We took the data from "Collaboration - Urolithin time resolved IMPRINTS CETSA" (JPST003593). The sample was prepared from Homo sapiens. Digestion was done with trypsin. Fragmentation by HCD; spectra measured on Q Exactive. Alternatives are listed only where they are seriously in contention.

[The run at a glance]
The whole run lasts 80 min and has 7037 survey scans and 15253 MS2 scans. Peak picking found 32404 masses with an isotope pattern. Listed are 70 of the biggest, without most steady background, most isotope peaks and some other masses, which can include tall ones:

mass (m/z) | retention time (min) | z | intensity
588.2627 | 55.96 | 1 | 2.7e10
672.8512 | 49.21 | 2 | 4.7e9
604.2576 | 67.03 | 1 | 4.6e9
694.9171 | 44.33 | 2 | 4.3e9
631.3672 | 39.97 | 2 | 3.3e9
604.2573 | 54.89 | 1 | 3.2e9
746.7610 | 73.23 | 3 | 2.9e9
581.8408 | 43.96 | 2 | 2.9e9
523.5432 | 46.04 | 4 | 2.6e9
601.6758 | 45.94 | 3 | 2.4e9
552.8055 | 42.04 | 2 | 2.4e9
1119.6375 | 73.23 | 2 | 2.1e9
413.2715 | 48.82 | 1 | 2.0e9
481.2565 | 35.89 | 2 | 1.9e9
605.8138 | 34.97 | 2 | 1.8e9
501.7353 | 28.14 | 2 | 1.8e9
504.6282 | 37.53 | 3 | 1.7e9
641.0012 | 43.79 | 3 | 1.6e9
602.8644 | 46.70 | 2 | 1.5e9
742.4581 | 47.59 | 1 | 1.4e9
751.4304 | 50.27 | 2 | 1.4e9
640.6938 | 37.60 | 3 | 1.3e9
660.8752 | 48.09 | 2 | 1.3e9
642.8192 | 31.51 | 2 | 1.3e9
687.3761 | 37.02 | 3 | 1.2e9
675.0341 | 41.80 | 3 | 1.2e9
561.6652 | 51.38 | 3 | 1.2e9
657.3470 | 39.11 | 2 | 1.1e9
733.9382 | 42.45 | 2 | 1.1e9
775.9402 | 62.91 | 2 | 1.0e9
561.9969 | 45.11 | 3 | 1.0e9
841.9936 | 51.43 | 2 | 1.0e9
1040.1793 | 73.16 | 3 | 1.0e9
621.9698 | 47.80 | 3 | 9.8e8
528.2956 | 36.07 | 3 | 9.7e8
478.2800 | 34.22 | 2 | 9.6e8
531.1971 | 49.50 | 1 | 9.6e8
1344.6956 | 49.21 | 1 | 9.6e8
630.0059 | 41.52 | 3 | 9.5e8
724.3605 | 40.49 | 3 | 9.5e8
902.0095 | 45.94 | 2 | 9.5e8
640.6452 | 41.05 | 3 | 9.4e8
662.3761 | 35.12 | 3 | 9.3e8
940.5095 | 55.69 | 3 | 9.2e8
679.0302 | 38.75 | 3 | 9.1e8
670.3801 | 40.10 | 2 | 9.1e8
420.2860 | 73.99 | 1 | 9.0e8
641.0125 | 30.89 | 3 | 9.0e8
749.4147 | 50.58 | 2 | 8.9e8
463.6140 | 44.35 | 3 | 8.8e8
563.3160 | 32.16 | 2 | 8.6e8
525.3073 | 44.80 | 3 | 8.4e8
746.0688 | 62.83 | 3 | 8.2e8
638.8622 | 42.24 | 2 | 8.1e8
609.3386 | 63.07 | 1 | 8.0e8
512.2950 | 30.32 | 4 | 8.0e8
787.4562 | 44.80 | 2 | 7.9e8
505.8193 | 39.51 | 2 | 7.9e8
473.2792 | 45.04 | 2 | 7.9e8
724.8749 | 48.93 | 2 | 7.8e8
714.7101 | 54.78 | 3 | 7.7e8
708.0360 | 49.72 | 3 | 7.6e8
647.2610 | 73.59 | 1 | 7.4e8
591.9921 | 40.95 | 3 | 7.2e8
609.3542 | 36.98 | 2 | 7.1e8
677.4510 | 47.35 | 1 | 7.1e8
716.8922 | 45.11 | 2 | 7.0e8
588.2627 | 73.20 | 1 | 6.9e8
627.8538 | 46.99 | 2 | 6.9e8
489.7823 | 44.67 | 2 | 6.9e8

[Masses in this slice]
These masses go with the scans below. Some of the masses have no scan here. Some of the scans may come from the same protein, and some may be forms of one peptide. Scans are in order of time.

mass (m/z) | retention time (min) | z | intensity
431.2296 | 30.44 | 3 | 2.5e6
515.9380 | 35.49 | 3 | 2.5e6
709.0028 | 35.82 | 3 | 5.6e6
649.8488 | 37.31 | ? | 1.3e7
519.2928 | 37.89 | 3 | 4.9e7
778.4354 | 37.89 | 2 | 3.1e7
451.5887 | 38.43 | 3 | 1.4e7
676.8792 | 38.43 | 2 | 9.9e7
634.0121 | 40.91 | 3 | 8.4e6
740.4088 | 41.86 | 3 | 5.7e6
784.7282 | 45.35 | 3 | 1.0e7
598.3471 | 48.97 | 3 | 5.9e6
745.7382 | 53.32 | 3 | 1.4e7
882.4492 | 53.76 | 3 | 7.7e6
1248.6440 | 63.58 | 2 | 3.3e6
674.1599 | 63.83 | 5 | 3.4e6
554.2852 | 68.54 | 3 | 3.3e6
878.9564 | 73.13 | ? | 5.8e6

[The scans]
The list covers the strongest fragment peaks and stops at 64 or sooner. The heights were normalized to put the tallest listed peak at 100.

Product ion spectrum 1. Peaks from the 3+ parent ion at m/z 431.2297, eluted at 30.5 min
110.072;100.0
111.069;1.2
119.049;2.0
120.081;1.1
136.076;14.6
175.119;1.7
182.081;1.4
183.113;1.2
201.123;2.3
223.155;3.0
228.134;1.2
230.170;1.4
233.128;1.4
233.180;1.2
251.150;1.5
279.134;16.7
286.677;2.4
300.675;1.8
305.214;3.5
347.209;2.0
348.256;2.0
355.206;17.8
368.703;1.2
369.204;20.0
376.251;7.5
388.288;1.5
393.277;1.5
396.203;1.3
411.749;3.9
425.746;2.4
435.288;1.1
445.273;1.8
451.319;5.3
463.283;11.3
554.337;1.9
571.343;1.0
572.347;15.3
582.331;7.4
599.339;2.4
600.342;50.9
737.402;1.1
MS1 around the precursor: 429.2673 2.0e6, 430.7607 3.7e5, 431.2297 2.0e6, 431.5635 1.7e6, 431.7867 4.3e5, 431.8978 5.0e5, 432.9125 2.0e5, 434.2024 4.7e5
Match: [TMTpro]-ASHHIYPY
Assignment confidence: high
Other possibilities: nothing close
From: SWI/SNF complex subunit SMARCC1 (SMARCC1, Q92922)
Fragment ions:
Imm-H: 110.072
Imm-Y: 136.076
y1: 182.081
internal HI-CO: 223.155
internal HI: 251.150
y2: 279.134
b3^2: 300.675
cleaved tag: 305.214
a1: 348.256
b4^2: 369.204
b1: 376.251
b5^2: 425.746
a2: 435.288
b2-H2O: 445.273
b2: 463.283
a3: 572.347
b3-H2O: 582.331
b3: 600.342
b4: 737.402

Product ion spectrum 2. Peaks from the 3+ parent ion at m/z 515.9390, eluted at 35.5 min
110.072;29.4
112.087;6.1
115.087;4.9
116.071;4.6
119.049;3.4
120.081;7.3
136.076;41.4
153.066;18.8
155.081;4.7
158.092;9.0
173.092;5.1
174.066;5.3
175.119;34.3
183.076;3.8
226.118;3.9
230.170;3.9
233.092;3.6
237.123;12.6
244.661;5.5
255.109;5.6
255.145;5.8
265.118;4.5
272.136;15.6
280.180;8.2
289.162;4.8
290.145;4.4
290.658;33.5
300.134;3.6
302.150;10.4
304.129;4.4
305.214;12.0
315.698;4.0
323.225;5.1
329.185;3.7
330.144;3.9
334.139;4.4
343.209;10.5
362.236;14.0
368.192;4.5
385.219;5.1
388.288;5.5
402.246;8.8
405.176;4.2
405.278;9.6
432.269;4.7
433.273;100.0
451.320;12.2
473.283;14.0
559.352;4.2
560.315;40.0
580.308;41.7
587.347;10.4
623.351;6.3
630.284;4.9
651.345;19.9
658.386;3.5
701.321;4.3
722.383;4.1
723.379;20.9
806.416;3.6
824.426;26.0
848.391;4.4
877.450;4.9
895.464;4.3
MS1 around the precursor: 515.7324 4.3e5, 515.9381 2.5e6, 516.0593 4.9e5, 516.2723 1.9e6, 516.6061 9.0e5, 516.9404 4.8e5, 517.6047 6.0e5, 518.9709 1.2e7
Match: [TMTpro]-GAM[Oxidation]AATYSALNR
Assignment confidence: high
Other possibilities: nothing close
From: Ribosomal protein S6 kinase alpha-3 (RPS6KA3, P51812)
Fragment ions:
Imm-R-NH3: 112.087
Imm-Y: 136.076
internal AT-H2O: 155.081
y1-NH3: 158.092
internal AT: 173.092
y1: 175.119
internal TY-CO: 237.123
internal TY: 265.118
y2-NH3: 272.136
y2: 289.162
cleaved tag: 305.214
b1: 362.236
y3-NH3: 385.219
y3: 402.246
a2: 405.278
b2: 433.273
y4: 473.283
y5: 560.315
b3: 580.308
b4-CH4SO: 587.347
a4: 623.351
b4: 651.345
b5-CH4SO: 658.386
b5: 722.383
y6: 723.379
y7-H2O: 806.416
y7: 824.426
y8-H2O: 877.450
y8: 895.464

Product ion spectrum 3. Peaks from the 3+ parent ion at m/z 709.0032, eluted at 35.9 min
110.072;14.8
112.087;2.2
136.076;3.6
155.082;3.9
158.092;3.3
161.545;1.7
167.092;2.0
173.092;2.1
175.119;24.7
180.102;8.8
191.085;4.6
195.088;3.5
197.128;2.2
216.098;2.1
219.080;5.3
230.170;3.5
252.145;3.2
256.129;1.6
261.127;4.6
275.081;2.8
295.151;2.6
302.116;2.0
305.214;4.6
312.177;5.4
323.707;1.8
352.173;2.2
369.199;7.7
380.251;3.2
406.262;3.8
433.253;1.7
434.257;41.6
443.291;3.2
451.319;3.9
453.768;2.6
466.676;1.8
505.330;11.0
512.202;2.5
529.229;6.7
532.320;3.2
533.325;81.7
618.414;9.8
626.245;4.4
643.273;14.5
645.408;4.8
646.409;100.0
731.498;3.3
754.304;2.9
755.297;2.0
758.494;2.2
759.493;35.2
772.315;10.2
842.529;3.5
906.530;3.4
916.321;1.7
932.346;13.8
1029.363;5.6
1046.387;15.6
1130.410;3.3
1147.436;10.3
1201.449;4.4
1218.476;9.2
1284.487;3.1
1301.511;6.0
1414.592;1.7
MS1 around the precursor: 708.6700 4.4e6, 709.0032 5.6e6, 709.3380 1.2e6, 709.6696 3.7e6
Match: [TMTpro]-EVIIM[Oxidation]ATNC[Carbamidomethyl]ENC[Carbamidomethyl]GHR picked at isotope +1
Assignment confidence: high
Other possibilities: nothing close
From: Zinc finger protein ZPR1 (ZPR1, O75312)
Fragment ions:
Imm-H: 110.072
Imm-R-NH3: 112.087
internal AT-H2O: 155.082
y1-NH3: 158.092
internal GH-CO: 167.092
internal AT: 173.092
y1: 175.119
internal M[Oxidation]A-CO: 191.085
internal GH: 195.088
internal TN: 216.098
internal M[Oxidation]A: 219.080
internal IM[Oxidation]: 261.127
internal NC[Carbamidomethyl]: 275.081
y2-NH3: 295.151
cleaved tag: 305.214
y2: 312.177
y3-NH3: 352.173
y3: 369.199
a1: 406.262
b1: 434.257
y7^2: 466.676
a2: 505.330
y4-NH3: 512.202
y4: 529.229
b2: 533.325
a3: 618.414
y5-NH3: 626.245
y5: 643.273
b3: 646.409
a4: 731.498
y6-H2O: 754.304
b4: 759.493
y6: 772.315
b5-CH4SO: 842.529
b5: 906.530
y7: 932.346
y8-NH3: 1029.363
y8: 1046.387
y9-NH3: 1130.410
y9: 1147.436
y10-NH3: 1201.449
y10: 1218.476
y11-CH4SO: 1301.511
y12-CH4SO: 1414.592

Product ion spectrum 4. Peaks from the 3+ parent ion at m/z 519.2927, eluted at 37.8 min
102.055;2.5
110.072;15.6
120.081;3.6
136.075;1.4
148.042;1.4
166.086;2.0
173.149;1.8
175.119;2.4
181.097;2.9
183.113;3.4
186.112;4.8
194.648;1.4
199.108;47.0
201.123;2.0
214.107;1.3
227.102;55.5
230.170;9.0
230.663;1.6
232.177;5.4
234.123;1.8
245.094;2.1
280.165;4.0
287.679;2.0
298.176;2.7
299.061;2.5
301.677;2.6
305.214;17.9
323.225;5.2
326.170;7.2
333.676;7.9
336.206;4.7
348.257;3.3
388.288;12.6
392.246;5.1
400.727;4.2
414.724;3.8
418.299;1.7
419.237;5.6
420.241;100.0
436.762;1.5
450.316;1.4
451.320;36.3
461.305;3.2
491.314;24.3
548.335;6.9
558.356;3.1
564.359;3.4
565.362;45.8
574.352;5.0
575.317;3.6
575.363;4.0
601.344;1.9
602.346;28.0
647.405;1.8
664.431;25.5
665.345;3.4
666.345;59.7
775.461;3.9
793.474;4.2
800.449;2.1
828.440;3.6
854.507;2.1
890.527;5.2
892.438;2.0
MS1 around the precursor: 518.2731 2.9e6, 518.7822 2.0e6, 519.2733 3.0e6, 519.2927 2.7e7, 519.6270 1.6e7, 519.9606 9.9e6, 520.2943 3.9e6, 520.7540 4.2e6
Match: [TMTpro]-DVM[Oxidation]PEVNK[TMTpro]
Assignment confidence: high
Other possibilities: nothing close
From: Glucose-6-phosphate isomerase (GPI, P06744)
Fragment ions:
Imm-E: 102.055
internal PE-CO: 199.108
internal PE: 227.102
internal M[Oxidation]P: 245.094
cleaved tag: 305.214
internal PEV: 326.170
a1: 392.246
b1: 420.241
y5-H2O^2: 436.762
y1: 451.320
a2: 491.314
y2-NH3: 548.335
y2: 565.362
b3-CH4SO: 602.346
y3-NH3: 647.405
y3: 664.431
b3: 666.345
y4-H2O: 775.461
y4: 793.474
b5-CH4SO: 828.440
y5: 890.527
b5: 892.438

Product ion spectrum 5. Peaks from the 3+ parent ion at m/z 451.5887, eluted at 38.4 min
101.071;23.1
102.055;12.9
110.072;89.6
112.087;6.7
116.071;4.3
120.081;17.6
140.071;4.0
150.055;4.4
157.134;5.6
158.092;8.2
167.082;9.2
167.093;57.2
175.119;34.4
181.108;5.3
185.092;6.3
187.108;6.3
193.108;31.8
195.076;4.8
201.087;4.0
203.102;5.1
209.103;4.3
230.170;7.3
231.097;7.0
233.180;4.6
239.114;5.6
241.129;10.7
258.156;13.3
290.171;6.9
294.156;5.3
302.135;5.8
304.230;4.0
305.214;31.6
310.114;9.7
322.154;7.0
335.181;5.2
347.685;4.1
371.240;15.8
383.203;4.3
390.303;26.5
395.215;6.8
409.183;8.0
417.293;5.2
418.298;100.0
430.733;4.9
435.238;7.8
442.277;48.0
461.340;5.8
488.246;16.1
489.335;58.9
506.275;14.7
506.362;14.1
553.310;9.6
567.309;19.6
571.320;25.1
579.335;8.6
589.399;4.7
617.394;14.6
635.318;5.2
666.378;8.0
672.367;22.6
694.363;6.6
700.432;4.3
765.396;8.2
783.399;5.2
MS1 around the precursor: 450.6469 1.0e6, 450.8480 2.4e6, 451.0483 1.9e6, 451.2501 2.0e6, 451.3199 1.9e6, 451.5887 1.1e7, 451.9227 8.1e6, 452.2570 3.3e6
Match: [TMTpro]-LAQTEALM[Oxidation]R
Assignment confidence: high
Other possibilities: nothing close
From: Glucose-6-phosphate isomerase (GPI, P06744)
Fragment ions:
Imm-Q: 101.071
Imm-E: 102.055
Imm-R-NH3: 112.087
y1-NH3: 158.092
y1: 175.119
y2-CH4SO: 258.156
internal TEA: 302.135
cleaved tag: 305.214
y2: 322.154
y3-CH4SO: 371.240
a1: 390.303
b1: 418.298
y3: 435.238
y4-CH4SO: 442.277
a2: 461.340
b2: 489.335
y4: 506.275
y5-CH4SO: 571.320
a3: 589.399
b3: 617.394
y5: 635.318
y6-CH4SO: 672.367
b4-H2O: 700.432

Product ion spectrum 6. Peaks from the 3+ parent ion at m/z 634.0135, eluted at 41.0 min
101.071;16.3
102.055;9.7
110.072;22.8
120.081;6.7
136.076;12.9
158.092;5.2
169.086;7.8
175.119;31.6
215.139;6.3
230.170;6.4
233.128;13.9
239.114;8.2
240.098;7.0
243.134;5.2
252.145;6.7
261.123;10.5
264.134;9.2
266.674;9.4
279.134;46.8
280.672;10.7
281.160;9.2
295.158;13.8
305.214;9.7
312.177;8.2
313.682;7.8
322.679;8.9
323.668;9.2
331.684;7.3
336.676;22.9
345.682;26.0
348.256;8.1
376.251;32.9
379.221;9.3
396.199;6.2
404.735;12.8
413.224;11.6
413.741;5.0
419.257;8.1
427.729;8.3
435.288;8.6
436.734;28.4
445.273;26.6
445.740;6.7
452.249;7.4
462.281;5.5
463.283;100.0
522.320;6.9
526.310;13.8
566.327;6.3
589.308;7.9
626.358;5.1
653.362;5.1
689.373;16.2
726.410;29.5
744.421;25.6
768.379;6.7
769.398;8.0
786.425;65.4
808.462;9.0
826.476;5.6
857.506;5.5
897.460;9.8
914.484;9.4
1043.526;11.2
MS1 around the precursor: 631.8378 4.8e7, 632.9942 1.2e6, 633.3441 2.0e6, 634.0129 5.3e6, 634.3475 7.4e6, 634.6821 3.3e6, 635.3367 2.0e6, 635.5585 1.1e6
Match: [TMTpro]-ASPPSLEQPYLTHR
Assignment confidence: high
Other possibilities: nothing close
From: WD repeat-containing protein 46 (WDR46, O15213)
Fragment ions:
Imm-Q: 101.071
Imm-E: 102.055
Imm-H: 110.072
Imm-Y: 136.076
y1-NH3: 158.092
y1: 175.119
internal LT: 215.139
internal PY-CO: 233.128
internal TH: 239.114
internal LE: 243.134
internal PY: 261.123
cleaved tag: 305.214
y2: 312.177
y5-NH3^2: 336.676
a1: 348.256
b1: 376.251
y3-NH3: 396.199
y3: 413.224
a2: 435.288
b2-H2O: 445.273
b2: 463.283
y4: 526.310
y5: 689.373
b5-H2O: 726.410
b5: 744.421
y6-NH3: 769.398
y6: 786.425
b6: 857.506
y7-NH3: 897.460
y7: 914.484
y8: 1043.526

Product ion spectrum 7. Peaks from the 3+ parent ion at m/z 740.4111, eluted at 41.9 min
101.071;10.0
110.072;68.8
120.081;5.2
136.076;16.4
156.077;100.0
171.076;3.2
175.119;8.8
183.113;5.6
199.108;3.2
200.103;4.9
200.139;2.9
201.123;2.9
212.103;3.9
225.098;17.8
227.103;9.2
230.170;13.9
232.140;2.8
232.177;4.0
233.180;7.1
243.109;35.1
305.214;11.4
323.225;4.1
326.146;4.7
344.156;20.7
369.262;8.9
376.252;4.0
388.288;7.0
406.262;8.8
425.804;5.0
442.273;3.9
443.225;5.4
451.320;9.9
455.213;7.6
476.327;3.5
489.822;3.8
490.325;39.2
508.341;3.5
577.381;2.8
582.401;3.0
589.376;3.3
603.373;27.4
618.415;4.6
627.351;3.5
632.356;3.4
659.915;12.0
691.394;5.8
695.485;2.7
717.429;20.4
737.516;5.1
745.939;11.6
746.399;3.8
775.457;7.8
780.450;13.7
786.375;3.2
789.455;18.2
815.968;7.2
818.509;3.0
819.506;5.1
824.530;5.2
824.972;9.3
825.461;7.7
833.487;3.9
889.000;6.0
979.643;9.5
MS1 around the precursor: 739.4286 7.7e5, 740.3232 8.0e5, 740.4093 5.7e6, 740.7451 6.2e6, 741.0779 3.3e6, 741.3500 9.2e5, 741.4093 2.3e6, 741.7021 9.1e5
Match: [TMTpro]-K[TMTpro]IEPELDGSAQVTSH
Assignment confidence: high
Other possibilities: nothing close
From: Glucose-6-phosphate isomerase (GPI, P06744)
Fragment ions:
Imm-Q: 101.071
Imm-H: 110.072
y1: 156.077
internal VT-H2O: 183.113
internal EP-CO: 199.108
internal AQ: 200.103
internal VT: 201.123
y2-H2O: 225.098
internal EP: 227.103
y2: 243.109
cleaved tag: 305.214
y3-H2O: 326.146
y3: 344.156
b1^2: 369.262
b2^2: 425.804
y4: 443.225
internal PELD: 455.213
b3^2: 490.325
b5^2: 603.373
b6^2: 659.915
b7^2: 717.429
b1: 737.516
b8^2: 745.939
b9-H2O^2: 780.450
y8: 786.375
b9^2: 789.455
b10-H2O^2: 815.968
b10^2: 824.972
b11^2: 889.000
b3: 979.643

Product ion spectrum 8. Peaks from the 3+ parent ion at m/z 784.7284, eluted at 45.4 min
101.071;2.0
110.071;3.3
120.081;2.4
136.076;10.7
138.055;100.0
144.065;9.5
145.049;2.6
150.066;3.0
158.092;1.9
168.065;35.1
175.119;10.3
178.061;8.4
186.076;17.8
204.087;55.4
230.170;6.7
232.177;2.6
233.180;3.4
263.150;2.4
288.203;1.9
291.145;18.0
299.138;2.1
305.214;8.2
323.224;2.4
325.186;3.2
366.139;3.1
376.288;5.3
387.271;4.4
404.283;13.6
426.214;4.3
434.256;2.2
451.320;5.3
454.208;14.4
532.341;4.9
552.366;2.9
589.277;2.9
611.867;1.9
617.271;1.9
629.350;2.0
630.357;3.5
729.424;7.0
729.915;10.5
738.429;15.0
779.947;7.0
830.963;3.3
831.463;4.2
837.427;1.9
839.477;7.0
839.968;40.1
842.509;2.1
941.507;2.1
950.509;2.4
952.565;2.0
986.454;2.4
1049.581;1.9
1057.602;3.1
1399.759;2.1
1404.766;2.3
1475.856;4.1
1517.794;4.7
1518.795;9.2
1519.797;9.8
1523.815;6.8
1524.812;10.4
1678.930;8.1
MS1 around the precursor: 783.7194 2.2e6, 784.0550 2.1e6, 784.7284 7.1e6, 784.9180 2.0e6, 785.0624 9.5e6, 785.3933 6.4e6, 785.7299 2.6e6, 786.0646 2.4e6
Match: [TMTpro]-NNTIVNELVR, glycosylated (about 876 Da of glycan, composition uncertain)
Assignment confidence: fairly high
Other possibilities: nothing close
From: Lysosomal alpha-glucosidase (GAA, P10253)
Fragment ions:
HexNAc fragment oxonium: 138.055
HexNAc fragment oxonium: 144.065
y1-NH3: 158.092
HexNAc-2H2O oxonium: 168.065
y1: 175.119
HexNAc-H2O oxonium: 186.076
HexNAc oxonium: 204.087
cleaved tag: 305.214
HexHexNAc oxonium: 366.139
y3: 387.271
y5: 630.357
y6: 729.424
Y0^2: 738.429
Y1^2: 839.968
y7: 842.509
Y2^2: 941.507
y9: 1057.602
Y0: 1475.856
Y1: 1678.930

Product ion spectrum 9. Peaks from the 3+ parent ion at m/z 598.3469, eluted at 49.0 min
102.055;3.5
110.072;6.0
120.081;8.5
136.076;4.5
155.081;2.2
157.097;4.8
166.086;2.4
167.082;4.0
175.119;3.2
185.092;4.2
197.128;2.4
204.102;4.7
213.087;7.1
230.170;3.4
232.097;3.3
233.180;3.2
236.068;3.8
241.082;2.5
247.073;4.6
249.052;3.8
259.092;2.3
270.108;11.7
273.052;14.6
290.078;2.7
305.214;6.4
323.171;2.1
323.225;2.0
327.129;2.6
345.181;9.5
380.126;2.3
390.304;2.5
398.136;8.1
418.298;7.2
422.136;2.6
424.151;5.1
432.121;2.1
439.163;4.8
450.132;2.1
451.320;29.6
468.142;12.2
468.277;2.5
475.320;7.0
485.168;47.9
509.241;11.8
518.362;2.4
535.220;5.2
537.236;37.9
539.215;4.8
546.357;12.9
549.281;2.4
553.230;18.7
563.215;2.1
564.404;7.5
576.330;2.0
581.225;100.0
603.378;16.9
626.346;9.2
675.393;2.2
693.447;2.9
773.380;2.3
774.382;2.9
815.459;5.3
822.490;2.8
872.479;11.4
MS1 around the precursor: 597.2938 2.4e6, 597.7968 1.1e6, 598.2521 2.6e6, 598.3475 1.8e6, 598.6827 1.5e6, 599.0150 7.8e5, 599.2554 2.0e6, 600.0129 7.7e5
Match: [TMTpro]-LGAGPDGVEEIK[TMTpro]
Assignment confidence: high
Other possibilities: nothing close
From: Ribosomal protein S6 kinase alpha-3 (RPS6KA3, P51812)
Fragment ions:
Imm-E: 102.055
internal GPD: 270.108
cleaved tag: 305.214
internal GPDG: 327.129
a1: 390.304
b1: 418.298
y1: 451.320
b2: 475.320
a3: 518.362
b3: 546.357
y2: 564.404
b4: 603.378
y3: 693.447
b6: 815.459
y4: 822.490
b7: 872.479

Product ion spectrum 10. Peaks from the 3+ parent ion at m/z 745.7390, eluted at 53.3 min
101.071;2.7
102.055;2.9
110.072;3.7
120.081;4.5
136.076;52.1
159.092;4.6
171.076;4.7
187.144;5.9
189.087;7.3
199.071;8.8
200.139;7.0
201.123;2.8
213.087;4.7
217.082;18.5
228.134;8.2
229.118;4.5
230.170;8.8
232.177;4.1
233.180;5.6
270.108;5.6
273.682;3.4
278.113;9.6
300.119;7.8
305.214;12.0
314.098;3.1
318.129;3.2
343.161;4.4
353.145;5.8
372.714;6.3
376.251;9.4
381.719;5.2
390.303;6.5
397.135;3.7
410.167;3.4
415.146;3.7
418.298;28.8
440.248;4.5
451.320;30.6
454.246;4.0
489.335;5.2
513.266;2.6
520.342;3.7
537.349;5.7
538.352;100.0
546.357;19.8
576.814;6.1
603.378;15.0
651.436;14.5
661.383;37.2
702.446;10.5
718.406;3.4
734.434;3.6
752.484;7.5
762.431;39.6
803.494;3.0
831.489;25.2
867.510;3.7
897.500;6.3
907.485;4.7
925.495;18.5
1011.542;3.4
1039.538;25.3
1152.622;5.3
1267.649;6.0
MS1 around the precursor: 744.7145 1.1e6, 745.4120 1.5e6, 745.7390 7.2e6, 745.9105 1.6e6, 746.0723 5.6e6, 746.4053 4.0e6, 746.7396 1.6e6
Match: [TMTpro]-LQDTYNLDTDTISK[TMTpro]
Assignment confidence: high
Other possibilities: nothing close
From: Prolyl 4-hydroxylase subunit alpha-1 (P4HA1, P13674)
Fragment ions:
Imm-Q: 101.071
Imm-Y: 136.076
internal DT-CO: 189.087
internal DT-H2O: 199.071
internal NL-CO: 200.139
internal IS: 201.123
internal DT: 217.082
internal NL: 228.134
internal LD: 229.118
internal YN: 278.113
internal TDT-H2O: 300.119
cleaved tag: 305.214
internal TDT: 318.129
internal NLD: 343.161
a1: 390.303
b1: 418.298
y1: 451.320
y2-H2O: 520.342
y2: 538.352
b2: 546.357
y3: 651.436
b3: 661.383
a4: 734.434
y4: 752.484
b4: 762.431
y5: 867.510
a5: 897.500
b5-H2O: 907.485
b5: 925.495
a6: 1011.542
b6: 1039.538
b7: 1152.622
b8: 1267.649

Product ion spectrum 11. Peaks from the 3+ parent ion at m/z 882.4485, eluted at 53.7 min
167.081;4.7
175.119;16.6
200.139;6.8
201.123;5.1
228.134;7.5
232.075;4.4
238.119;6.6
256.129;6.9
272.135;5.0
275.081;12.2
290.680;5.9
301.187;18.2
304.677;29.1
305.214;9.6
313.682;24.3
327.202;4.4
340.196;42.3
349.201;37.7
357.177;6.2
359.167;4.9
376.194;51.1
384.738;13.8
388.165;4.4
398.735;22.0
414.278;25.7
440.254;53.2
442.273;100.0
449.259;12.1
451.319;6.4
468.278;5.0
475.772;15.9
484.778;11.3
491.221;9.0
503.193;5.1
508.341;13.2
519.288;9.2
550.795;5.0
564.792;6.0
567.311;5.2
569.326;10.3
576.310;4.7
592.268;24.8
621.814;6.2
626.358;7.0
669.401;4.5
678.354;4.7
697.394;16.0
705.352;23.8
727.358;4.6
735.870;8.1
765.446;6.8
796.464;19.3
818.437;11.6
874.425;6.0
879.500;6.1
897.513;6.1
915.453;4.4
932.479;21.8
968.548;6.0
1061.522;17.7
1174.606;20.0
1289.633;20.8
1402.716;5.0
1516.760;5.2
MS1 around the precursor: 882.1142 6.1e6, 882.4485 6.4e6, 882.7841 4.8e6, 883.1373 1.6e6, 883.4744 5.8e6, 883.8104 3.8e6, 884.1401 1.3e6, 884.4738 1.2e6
Match: [TMTpro]-HPSAVTAC[Carbamidomethyl]NLDLENLITDSNR picked at isotope +1
Assignment confidence: high
Other possibilities: nothing close
From: Coatomer subunit gamma-2 (COPG2, Q9UBF2)
Fragment ions:
y1: 175.119
internal NL-CO: 200.139
internal VT: 201.123
internal NL: 228.134
internal AC[Carbamidomethyl]: 232.075
internal PSA-H2O: 238.119
internal PSA: 256.129
y2-NH3: 272.135
internal C[Carbamidomethyl]N: 275.081
b3-H2O^2: 304.677
cleaved tag: 305.214
b3^2: 313.682
b4-H2O^2: 340.196
b4^2: 349.201
internal LEN: 357.177
y3-NH3: 359.167
y3: 376.194
internal C[Carbamidomethyl]NL: 388.165
b5^2: 398.735
a1: 414.278
b6-H2O^2: 440.254
b1: 442.273
b6^2: 449.259
b7-H2O^2: 475.772
b7^2: 484.778
y4: 491.221
internal C[Carbamidomethyl]NLD: 503.193
b8^2: 564.792
y5: 592.268
b9^2: 621.814
b3: 626.358
a4: 669.401
b10^2: 678.354
b4: 697.394
y6: 705.352
b11-NH3^2: 727.358
b11^2: 735.870
b5: 796.464
y7: 818.437
y15^2: 874.425
b6-H2O: 879.500
b6: 897.513
y8-NH3: 915.453
y8: 932.479
b7: 968.548
y9: 1061.522
y10: 1174.606
y11: 1289.633
y12: 1402.716
y13: 1516.760

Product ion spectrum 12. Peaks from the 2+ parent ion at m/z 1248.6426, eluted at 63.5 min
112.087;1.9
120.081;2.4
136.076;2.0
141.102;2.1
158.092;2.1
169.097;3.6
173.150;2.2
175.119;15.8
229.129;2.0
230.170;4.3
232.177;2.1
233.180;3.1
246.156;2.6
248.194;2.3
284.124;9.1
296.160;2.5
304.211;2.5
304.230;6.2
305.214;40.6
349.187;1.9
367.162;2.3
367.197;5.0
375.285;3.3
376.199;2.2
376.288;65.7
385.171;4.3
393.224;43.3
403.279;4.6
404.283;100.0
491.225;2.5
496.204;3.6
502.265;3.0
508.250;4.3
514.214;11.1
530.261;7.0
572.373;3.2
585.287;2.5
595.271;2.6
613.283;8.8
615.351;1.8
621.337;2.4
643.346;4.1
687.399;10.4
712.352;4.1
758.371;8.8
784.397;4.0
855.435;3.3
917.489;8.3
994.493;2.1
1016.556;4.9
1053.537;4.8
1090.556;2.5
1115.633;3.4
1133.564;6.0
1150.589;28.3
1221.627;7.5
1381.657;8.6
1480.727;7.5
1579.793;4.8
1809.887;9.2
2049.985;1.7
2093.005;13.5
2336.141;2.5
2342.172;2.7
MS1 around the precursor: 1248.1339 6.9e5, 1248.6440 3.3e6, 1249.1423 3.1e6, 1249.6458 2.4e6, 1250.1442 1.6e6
Match: [TMTpro]-VPADTEVVC[Carbamidomethyl]APPTAYIDFAR
Assignment confidence: high
Other possibilities: nothing close
From: Triosephosphate isomerase (TPI1, P60174)
Fragment ions:
Imm-R-NH3: 112.087
Imm-F: 120.081
Imm-Y: 136.076
internal PA-CO: 141.102
y1-NH3: 158.092
internal PA: 169.097
y1: 175.119
y2-NH3: 229.129
y2: 246.156
internal PAD: 284.124
internal PPT: 296.160
cleaved tag: 305.214
internal APPT: 367.197
y3-NH3: 376.199
a1: 376.288
internal PADT: 385.171
y3: 393.224
b1: 404.283
y4-NH3: 491.225
y4: 508.250
internal PADTE: 514.214
internal PPTAY: 530.261
b3: 572.373
internal PADTEV: 613.283
y5: 621.337
internal PPTAYI: 643.346
b4: 687.399
y6: 784.397
y7: 855.435
b6: 917.489
b7: 1016.556
y9: 1053.537
b8: 1115.633
y10-NH3: 1133.564
y10: 1150.589
y11: 1221.627
y12: 1381.657
y13: 1480.727
y14: 1579.793
y16: 1809.887
y19: 2093.005

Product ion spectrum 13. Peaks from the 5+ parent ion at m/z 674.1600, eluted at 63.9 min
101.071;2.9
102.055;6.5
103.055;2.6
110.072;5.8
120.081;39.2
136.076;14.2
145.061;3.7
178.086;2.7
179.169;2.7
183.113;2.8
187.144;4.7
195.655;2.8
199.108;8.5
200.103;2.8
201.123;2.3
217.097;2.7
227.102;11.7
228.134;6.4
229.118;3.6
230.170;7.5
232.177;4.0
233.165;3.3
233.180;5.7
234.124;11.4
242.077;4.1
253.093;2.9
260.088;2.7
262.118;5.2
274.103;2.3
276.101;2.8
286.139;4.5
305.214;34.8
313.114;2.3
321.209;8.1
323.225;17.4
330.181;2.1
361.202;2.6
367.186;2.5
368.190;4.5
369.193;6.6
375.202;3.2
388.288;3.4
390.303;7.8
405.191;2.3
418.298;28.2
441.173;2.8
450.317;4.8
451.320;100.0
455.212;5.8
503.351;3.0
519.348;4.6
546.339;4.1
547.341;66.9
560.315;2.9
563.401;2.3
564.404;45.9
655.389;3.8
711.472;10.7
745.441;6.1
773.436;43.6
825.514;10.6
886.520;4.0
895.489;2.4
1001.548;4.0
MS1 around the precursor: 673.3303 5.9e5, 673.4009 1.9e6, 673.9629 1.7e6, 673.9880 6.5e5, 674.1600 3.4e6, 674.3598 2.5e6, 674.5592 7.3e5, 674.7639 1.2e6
Match: [TMTpro]-IEPELDGSAQVTSHDASTN[Deamidated]GLINFIK[TMTpro] picked at isotope +1
Assignment confidence: fairly high
Other possibilities: nothing close
From: Glucose-6-phosphate isomerase (GPI, P06744)
Fragment ions:
Imm-Q: 101.071
Imm-E: 102.055
Imm-H: 110.072
Imm-F: 120.081
internal GS: 145.061
internal VT-H2O: 183.113
internal EP-CO: 199.108
internal AQ: 200.103
internal VT: 201.123
internal EP: 227.102
internal QV: 228.134
internal LD: 229.118
internal NF-CO: 234.124
internal DGS-H2O: 242.077
internal HD: 253.093
internal DGS: 260.088
internal NF: 262.118
internal DAS: 274.103
internal LDG: 286.139
cleaved tag: 305.214
internal INF: 375.202
a1: 390.303
b1: 418.298
internal TSHD: 441.173
y1: 451.320
internal PELD: 455.212
a2: 519.348
y7-NH3^2: 546.339
b2: 547.341
y2: 564.404
y3: 711.472
a4: 745.441
b4: 773.436
y4: 825.514
b5: 886.520
b6: 1001.548

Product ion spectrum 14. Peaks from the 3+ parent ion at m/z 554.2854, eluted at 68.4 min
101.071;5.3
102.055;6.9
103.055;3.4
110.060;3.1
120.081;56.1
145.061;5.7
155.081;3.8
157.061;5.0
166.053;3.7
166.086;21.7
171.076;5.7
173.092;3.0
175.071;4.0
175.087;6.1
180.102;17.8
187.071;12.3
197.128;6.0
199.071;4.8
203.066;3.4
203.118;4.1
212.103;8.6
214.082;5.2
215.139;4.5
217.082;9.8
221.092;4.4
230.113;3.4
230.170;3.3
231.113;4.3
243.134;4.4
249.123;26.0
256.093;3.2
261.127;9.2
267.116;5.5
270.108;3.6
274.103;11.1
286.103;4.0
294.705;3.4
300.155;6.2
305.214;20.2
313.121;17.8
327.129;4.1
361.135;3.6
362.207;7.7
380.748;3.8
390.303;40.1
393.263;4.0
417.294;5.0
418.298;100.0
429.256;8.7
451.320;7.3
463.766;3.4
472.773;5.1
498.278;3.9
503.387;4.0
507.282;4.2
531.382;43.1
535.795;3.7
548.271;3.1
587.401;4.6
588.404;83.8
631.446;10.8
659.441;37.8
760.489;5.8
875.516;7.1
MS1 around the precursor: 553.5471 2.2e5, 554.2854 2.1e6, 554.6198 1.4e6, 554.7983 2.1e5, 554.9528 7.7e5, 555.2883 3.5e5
Match: no peptide assigned

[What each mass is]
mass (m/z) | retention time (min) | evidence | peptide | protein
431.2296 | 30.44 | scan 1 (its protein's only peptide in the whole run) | [TMTpro]-ASHHIYPY | SMARCC1 (rests on one peptide)
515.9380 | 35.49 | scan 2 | [TMTpro]-GAM[Oxidation]AATYSALNR | RPS6KA3
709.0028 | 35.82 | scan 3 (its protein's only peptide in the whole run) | [TMTpro]-EVIIM[Oxidation]ATNC[Carbamidomethyl]ENC[Carbamidomethyl]GHR picked at isotope +1 | ZPR1 (rests on one peptide)
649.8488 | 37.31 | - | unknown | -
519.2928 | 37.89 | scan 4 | [TMTpro]-DVM[Oxidation]PEVNK[TMTpro] | GPI
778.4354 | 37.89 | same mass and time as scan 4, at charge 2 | [TMTpro]-DVM[Oxidation]PEVNK[TMTpro] | GPI
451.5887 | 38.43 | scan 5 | [TMTpro]-LAQTEALM[Oxidation]R | GPI
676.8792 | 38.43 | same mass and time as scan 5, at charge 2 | [TMTpro]-LAQTEALM[Oxidation]R | GPI
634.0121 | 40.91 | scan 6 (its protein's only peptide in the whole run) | [TMTpro]-ASPPSLEQPYLTHR | WDR46 (rests on one peptide)
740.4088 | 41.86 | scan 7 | [TMTpro]-K[TMTpro]IEPELDGSAQVTSH | GPI
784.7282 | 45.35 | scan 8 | [TMTpro]-NNTIVNELVR carrying about 876 Da of N-glycan of unsettled composition | GAA
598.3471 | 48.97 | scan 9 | [TMTpro]-LGAGPDGVEEIK[TMTpro] | RPS6KA3
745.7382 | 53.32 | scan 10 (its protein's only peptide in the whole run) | [TMTpro]-LQDTYNLDTDTISK[TMTpro] | P4HA1 (rests on one peptide)
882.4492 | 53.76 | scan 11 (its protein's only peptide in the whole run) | [TMTpro]-HPSAVTAC[Carbamidomethyl]NLDLENLITDSNR picked at isotope +1 | COPG2 (rests on one peptide)
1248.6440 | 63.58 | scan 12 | [TMTpro]-VPADTEVVC[Carbamidomethyl]APPTAYIDFAR | TPI1
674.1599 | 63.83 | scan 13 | [TMTpro]-IEPELDGSAQVTSHDASTN[Deamidated]GLINFIK[TMTpro] picked at isotope +1 | GPI
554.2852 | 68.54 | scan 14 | unknown | -
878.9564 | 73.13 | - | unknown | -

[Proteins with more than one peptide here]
- Scans 2 and 9: 2 peptides of Ribosomal protein S6 kinase alpha-3 (RPS6KA3, P51812). These scans cover residues 311-322 and 701-712 of its 740 residues.
- Scans 4, 5, 7 and 13: 4 peptides of Glucose-6-phosphate isomerase (GPI, P06744). These scans cover residues 117-124, 430-438 and 524-550 of its 558 residues.